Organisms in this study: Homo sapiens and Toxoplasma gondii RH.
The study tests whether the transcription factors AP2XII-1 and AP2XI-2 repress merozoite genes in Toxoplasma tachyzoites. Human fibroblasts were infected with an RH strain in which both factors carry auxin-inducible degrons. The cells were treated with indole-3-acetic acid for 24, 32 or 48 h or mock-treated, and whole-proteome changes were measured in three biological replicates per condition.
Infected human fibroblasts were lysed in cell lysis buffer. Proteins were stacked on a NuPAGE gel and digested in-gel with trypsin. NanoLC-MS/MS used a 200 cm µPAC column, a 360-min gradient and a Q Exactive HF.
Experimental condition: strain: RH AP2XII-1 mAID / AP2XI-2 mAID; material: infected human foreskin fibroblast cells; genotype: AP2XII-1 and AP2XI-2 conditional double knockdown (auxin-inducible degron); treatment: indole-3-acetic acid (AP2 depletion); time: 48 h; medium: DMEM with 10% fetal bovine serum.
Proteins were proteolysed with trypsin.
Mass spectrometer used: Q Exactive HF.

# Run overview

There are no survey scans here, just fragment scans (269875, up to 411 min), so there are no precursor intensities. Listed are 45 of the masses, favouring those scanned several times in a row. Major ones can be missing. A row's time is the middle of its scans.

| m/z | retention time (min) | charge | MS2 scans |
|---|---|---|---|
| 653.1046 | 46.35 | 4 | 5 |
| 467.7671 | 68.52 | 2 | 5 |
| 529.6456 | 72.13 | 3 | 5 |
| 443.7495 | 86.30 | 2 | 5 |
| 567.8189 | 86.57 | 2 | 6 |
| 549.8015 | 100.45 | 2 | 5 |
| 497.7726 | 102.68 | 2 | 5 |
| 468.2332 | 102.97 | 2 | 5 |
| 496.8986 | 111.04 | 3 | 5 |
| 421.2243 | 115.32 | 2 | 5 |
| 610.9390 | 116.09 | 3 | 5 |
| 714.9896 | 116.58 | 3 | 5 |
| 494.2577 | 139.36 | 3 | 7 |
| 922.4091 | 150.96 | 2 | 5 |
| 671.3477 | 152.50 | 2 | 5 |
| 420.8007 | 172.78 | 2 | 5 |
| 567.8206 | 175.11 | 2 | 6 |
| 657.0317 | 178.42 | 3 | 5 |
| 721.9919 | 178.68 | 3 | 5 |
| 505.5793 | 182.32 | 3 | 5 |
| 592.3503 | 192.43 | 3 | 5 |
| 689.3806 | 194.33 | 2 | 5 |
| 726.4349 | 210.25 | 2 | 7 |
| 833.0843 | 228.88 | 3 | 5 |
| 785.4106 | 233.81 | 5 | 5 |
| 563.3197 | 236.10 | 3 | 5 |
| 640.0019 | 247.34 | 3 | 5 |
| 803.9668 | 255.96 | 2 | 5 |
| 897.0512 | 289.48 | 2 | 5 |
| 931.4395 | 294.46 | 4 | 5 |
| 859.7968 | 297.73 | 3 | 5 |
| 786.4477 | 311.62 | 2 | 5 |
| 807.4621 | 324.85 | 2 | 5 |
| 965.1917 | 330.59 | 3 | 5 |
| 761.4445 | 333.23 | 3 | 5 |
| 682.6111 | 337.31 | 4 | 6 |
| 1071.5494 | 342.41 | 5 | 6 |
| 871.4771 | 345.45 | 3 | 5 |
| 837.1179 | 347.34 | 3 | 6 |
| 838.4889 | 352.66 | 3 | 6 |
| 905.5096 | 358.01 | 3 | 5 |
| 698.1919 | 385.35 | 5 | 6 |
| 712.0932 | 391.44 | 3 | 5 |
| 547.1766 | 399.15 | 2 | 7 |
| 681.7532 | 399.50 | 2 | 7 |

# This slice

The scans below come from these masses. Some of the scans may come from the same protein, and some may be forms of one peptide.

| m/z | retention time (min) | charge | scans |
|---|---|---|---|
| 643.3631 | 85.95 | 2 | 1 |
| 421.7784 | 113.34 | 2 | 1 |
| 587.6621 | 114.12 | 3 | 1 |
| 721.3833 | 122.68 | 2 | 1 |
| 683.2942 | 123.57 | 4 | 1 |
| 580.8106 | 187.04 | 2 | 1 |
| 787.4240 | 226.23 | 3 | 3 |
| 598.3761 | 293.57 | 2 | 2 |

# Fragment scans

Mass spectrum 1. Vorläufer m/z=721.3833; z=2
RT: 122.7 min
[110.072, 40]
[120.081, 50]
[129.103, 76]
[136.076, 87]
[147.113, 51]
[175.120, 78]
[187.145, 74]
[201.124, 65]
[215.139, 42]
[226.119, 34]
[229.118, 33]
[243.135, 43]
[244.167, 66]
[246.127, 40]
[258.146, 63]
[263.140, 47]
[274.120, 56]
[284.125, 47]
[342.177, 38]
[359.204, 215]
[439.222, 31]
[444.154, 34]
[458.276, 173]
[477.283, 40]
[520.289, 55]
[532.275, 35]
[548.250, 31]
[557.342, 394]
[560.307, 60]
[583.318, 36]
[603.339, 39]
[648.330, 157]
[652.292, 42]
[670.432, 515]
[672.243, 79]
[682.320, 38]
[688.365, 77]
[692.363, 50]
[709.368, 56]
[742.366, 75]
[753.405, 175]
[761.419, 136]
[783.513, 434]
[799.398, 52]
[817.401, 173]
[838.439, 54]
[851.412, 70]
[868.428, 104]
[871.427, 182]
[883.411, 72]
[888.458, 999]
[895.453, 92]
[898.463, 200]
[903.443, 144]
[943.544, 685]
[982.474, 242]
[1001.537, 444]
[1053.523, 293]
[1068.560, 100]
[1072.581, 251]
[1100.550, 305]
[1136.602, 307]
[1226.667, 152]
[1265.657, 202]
Likeliest peptide: VDGPEC[+57.0215]LIVVPSR at M+1
Posterior probability: 0.99
From: ATP-dependent RNA helicase (BN1205_017900, V4ZWE9, Toxoplasma gondii)
Peak identities:
175.12,y1
359.20,y3
458.28,y4
557.34,y5
670.43,y6
783.51,y7
943.54,y8
1072.58,y9
1226.67,y11
342.18,y3-17
284.13,internal-GPE
444.15,internal-GPEC[+57.0215]

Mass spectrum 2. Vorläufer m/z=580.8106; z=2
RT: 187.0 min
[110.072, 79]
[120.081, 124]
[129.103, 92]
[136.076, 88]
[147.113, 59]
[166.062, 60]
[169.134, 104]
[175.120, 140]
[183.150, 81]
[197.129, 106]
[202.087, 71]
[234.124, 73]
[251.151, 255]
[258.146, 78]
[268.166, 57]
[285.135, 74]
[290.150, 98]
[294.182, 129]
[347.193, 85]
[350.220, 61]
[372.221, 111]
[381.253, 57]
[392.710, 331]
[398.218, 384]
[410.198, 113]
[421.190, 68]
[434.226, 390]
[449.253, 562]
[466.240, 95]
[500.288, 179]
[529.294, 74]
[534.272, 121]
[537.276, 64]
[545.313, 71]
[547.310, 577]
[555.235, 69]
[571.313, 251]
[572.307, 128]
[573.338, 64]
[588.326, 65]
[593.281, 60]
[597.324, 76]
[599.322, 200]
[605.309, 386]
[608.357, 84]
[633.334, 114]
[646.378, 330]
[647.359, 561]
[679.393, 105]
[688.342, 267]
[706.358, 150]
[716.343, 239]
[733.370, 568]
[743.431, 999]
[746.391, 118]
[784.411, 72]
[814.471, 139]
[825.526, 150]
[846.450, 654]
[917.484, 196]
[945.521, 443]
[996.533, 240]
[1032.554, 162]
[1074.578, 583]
Likeliest peptide: QSVLQALMDR
Posterior probability: 0.99
From: ATP-dependent RNA helicase (BN1205_017900, V4ZWE9, Toxoplasma gondii)
Peak identities:
175.12,y1
290.15,y2
421.19,y3
534.27,y4
605.31,y5
733.37,y6
846.45,y7
945.52,y8
1032.55,y9
716.34,y6-17

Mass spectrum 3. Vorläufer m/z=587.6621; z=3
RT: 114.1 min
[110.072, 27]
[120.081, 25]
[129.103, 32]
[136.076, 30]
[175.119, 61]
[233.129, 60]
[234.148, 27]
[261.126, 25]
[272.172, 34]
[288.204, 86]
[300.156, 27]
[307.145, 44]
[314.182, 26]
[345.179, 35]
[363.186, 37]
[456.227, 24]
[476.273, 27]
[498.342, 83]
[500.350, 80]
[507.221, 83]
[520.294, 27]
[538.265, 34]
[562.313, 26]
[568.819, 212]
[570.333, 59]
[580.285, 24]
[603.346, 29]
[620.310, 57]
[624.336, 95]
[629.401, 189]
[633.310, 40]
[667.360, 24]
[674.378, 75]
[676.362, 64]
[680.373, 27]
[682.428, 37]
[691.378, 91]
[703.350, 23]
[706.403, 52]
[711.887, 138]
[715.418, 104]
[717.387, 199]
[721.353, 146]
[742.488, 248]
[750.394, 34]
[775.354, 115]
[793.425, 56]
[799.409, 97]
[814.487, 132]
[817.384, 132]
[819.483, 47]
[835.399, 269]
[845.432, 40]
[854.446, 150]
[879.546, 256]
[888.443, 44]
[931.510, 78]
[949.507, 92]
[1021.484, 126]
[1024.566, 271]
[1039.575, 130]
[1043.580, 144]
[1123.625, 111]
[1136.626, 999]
Likeliest peptide: GAPLAEVVGLHSNLQQK
Posterior probability: 0.90
From: ATP-dependent RNA helicase (BN1205_017900, V4ZWE9, Toxoplasma gondii)
Peak identities:
717.39,y6
854.45,y7
1123.63,y10
562.31,y10(2+)
676.36,y12(2+)
711.89,y13(2+)
129.10,y1-18
667.36,y12-18(2+)
110.07,immonium H

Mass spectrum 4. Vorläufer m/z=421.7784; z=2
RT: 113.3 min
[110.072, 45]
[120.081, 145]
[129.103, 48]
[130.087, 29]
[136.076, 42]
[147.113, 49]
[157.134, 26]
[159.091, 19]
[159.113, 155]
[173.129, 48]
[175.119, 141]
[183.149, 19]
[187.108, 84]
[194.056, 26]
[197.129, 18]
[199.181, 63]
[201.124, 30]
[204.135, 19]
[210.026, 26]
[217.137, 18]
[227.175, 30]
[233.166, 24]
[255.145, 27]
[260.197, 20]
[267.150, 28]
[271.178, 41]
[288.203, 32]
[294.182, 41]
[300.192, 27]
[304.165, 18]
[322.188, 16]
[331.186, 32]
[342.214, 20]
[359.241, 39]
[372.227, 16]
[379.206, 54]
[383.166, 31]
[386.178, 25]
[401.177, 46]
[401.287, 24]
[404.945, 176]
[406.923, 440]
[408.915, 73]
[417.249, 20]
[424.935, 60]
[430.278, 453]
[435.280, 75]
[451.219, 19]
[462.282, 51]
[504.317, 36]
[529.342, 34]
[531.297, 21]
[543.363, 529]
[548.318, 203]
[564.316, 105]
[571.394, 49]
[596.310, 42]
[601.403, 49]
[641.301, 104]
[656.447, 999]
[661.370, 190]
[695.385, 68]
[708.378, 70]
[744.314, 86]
Likeliest peptide: SVLLAALR
Posterior probability: 0.99
From: ATP-dependent RNA helicase (BN1205_017900, V4ZWE9, Toxoplasma gondii)
Peak identities:
175.12,y1
288.20,y2
359.24,y3
430.28,y4
543.36,y5
656.45,y6
187.11,b2
300.19,b3
271.18,y2-17
342.21,y3-17
159.11,a2
199.18,internal-LL-28
227.18,internal-LL

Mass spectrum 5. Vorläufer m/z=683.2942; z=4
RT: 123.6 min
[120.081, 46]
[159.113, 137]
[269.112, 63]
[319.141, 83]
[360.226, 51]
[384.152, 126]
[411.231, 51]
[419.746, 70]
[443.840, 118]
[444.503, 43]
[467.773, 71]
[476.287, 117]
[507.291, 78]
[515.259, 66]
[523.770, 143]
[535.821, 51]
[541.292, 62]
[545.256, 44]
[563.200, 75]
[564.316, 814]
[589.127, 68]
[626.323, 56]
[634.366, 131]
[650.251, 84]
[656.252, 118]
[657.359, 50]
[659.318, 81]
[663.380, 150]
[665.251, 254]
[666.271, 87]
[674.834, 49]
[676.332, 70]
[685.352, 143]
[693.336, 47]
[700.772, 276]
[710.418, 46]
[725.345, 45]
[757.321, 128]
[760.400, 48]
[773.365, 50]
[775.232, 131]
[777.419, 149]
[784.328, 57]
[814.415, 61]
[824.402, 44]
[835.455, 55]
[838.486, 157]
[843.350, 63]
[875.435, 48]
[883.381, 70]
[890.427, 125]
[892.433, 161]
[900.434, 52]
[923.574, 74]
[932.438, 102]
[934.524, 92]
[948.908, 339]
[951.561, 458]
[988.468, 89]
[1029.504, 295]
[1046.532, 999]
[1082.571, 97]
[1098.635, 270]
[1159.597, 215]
Likeliest peptide: none found

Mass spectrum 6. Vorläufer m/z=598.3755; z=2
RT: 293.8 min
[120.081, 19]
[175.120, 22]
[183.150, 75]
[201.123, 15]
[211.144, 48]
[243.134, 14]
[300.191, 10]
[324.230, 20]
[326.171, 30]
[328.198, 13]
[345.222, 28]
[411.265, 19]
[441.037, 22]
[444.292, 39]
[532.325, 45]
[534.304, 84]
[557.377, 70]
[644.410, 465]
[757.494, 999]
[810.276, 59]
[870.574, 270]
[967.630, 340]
Likeliest peptide: LDPILSLVLGR
Posterior probability: 0.99
From: ATP-dependent RNA helicase (BN1205_017900, V4ZWE9, Toxoplasma gondii)
Peak identities:
175.12,y1
345.22,y3
444.29,y4
557.38,y5
644.41,y6
757.49,y7
870.57,y8
967.63,y9
326.17,b3
328.20,y3-17
201.12,a2
183.15,internal-PI-28
211.14,internal-PI
300.19,internal-SLV
324.23,internal-PIL

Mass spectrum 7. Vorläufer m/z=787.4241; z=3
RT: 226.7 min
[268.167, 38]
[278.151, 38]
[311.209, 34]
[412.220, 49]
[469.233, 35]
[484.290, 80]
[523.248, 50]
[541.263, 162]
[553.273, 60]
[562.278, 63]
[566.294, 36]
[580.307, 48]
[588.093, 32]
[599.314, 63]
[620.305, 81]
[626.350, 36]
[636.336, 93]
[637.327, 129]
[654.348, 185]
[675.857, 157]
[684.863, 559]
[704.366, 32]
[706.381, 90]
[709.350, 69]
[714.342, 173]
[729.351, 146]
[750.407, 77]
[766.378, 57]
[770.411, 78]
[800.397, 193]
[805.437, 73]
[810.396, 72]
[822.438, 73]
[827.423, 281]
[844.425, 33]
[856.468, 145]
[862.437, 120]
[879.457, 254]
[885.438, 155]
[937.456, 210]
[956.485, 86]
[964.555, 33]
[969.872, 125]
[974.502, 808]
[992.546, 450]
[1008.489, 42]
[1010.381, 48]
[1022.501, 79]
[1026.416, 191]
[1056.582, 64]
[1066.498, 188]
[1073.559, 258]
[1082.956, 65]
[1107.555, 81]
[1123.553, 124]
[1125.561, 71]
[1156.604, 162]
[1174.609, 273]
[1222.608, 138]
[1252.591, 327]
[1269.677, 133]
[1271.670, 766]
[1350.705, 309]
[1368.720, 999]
Likeliest peptide: LGPAPSNLELPPTVFLDDHTVK
Posterior probability: 0.99
From: Putative ubiquinol cytochrome c oxidoreductase (BN1205_011400, V4ZBR1, Toxoplasma gondii)
Peak identities:
484.29,y4
599.31,y5
714.34,y6
827.42,y7
974.50,y8
1073.56,y9
1174.61,y10
1271.67,y11
636.34,y11(2+)
1368.72,y12
684.86,y12(2+)
268.17,b3
637.33,b7
750.41,b8
879.46,b9
992.55,b10
1107.56,b21(2+)
810.40,y7-17
956.49,y8-18
1156.60,y10-18
1350.71,y12-18
675.86,y12-18(2+)
620.31,b7-17
862.44,b9-17
1269.68,b13-18
412.22,internal-PSNL
541.26,internal-PSNLE
580.31,internal-PAPSNL
654.35,internal-PSNLEL

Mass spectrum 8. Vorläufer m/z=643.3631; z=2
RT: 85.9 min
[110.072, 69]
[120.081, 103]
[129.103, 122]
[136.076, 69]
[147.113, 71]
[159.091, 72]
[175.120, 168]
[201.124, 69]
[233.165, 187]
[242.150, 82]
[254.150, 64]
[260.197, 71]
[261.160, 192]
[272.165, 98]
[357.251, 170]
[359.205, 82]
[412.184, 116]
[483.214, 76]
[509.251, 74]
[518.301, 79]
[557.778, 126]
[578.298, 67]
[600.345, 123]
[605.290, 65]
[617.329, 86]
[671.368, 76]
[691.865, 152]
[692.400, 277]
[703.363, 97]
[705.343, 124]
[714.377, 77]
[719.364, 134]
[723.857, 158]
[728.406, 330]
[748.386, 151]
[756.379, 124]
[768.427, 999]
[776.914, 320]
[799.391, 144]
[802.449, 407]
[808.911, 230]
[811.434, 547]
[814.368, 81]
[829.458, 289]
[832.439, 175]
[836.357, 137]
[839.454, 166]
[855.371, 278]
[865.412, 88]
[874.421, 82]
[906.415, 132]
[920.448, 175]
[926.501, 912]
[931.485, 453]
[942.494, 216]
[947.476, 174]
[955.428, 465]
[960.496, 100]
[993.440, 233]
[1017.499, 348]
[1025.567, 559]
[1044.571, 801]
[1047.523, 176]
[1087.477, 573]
Likeliest peptide: LFVSAPANEPLK
Posterior probability: 0.99
From: ATP-dependent RNA helicase (BN1205_017900, V4ZWE9, Toxoplasma gondii)
Peak identities:
147.11,y1
260.20,y2
357.25,y3
600.35,y5
671.37,y6
768.43,y7
839.45,y8
926.50,y9
1025.57,y10
261.16,b2
518.30,b5
129.10,y1-18
233.17,a2
412.18,internal-PANE
120.08,immonium F

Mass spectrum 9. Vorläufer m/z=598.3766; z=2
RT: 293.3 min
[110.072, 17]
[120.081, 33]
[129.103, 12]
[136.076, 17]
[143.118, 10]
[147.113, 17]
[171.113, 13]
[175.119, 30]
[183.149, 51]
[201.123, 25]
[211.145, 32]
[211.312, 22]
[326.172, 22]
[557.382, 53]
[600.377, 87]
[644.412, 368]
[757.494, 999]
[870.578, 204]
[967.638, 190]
Same precursor as scan 6. Recurring here: that scan's b3, y1, y5, y6, y7, y8 and y9.
Likeliest peptide: LDPILSLVLGR
Posterior probability: 0.99
From: ATP-dependent RNA helicase (BN1205_017900, V4ZWE9, Toxoplasma gondii)
Peak identities:
175.12,y1
557.38,y5
644.41,y6
757.49,y7
870.58,y8
967.64,y9
326.17,b3
201.12,a2
143.12,internal-LG-28
171.11,internal-LG
183.15,internal-PI-28
211.15,internal-PI

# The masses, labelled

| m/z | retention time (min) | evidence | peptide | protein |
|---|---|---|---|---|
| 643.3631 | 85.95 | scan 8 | LFVSAPANEPLK | ATP-dependent RNA helicase (V4ZWE9) |
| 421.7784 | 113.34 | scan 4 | SVLLAALR | ATP-dependent RNA helicase (V4ZWE9) |
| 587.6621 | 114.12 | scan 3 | GAPLAEVVGLHSNLQQK | ATP-dependent RNA helicase (V4ZWE9) |
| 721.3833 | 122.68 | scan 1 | VDGPEC[+57.0215]LIVVPSR at M+1 | ATP-dependent RNA helicase (V4ZWE9) |
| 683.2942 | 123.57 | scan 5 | unassigned | - |
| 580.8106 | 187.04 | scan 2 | QSVLQALMDR | ATP-dependent RNA helicase (V4ZWE9) |
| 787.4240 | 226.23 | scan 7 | LGPAPSNLELPPTVFLDDHTVK | Putative ubiquinol cytochrome c oxidoreductase (V4ZBR1) |
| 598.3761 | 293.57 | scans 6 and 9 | LDPILSLVLGR | ATP-dependent RNA helicase (V4ZWE9) |

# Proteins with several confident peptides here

- Scans 1, 2, 3, 4, 6, 8 and 9: 6 peptides of ATP-dependent RNA helicase (BN1205_017900, V4ZWE9, Toxoplasma gondii). These scans cover residues 262-269, 377-389, 603-612, 695-706, 720-730 and 743-759 of its 943 residues.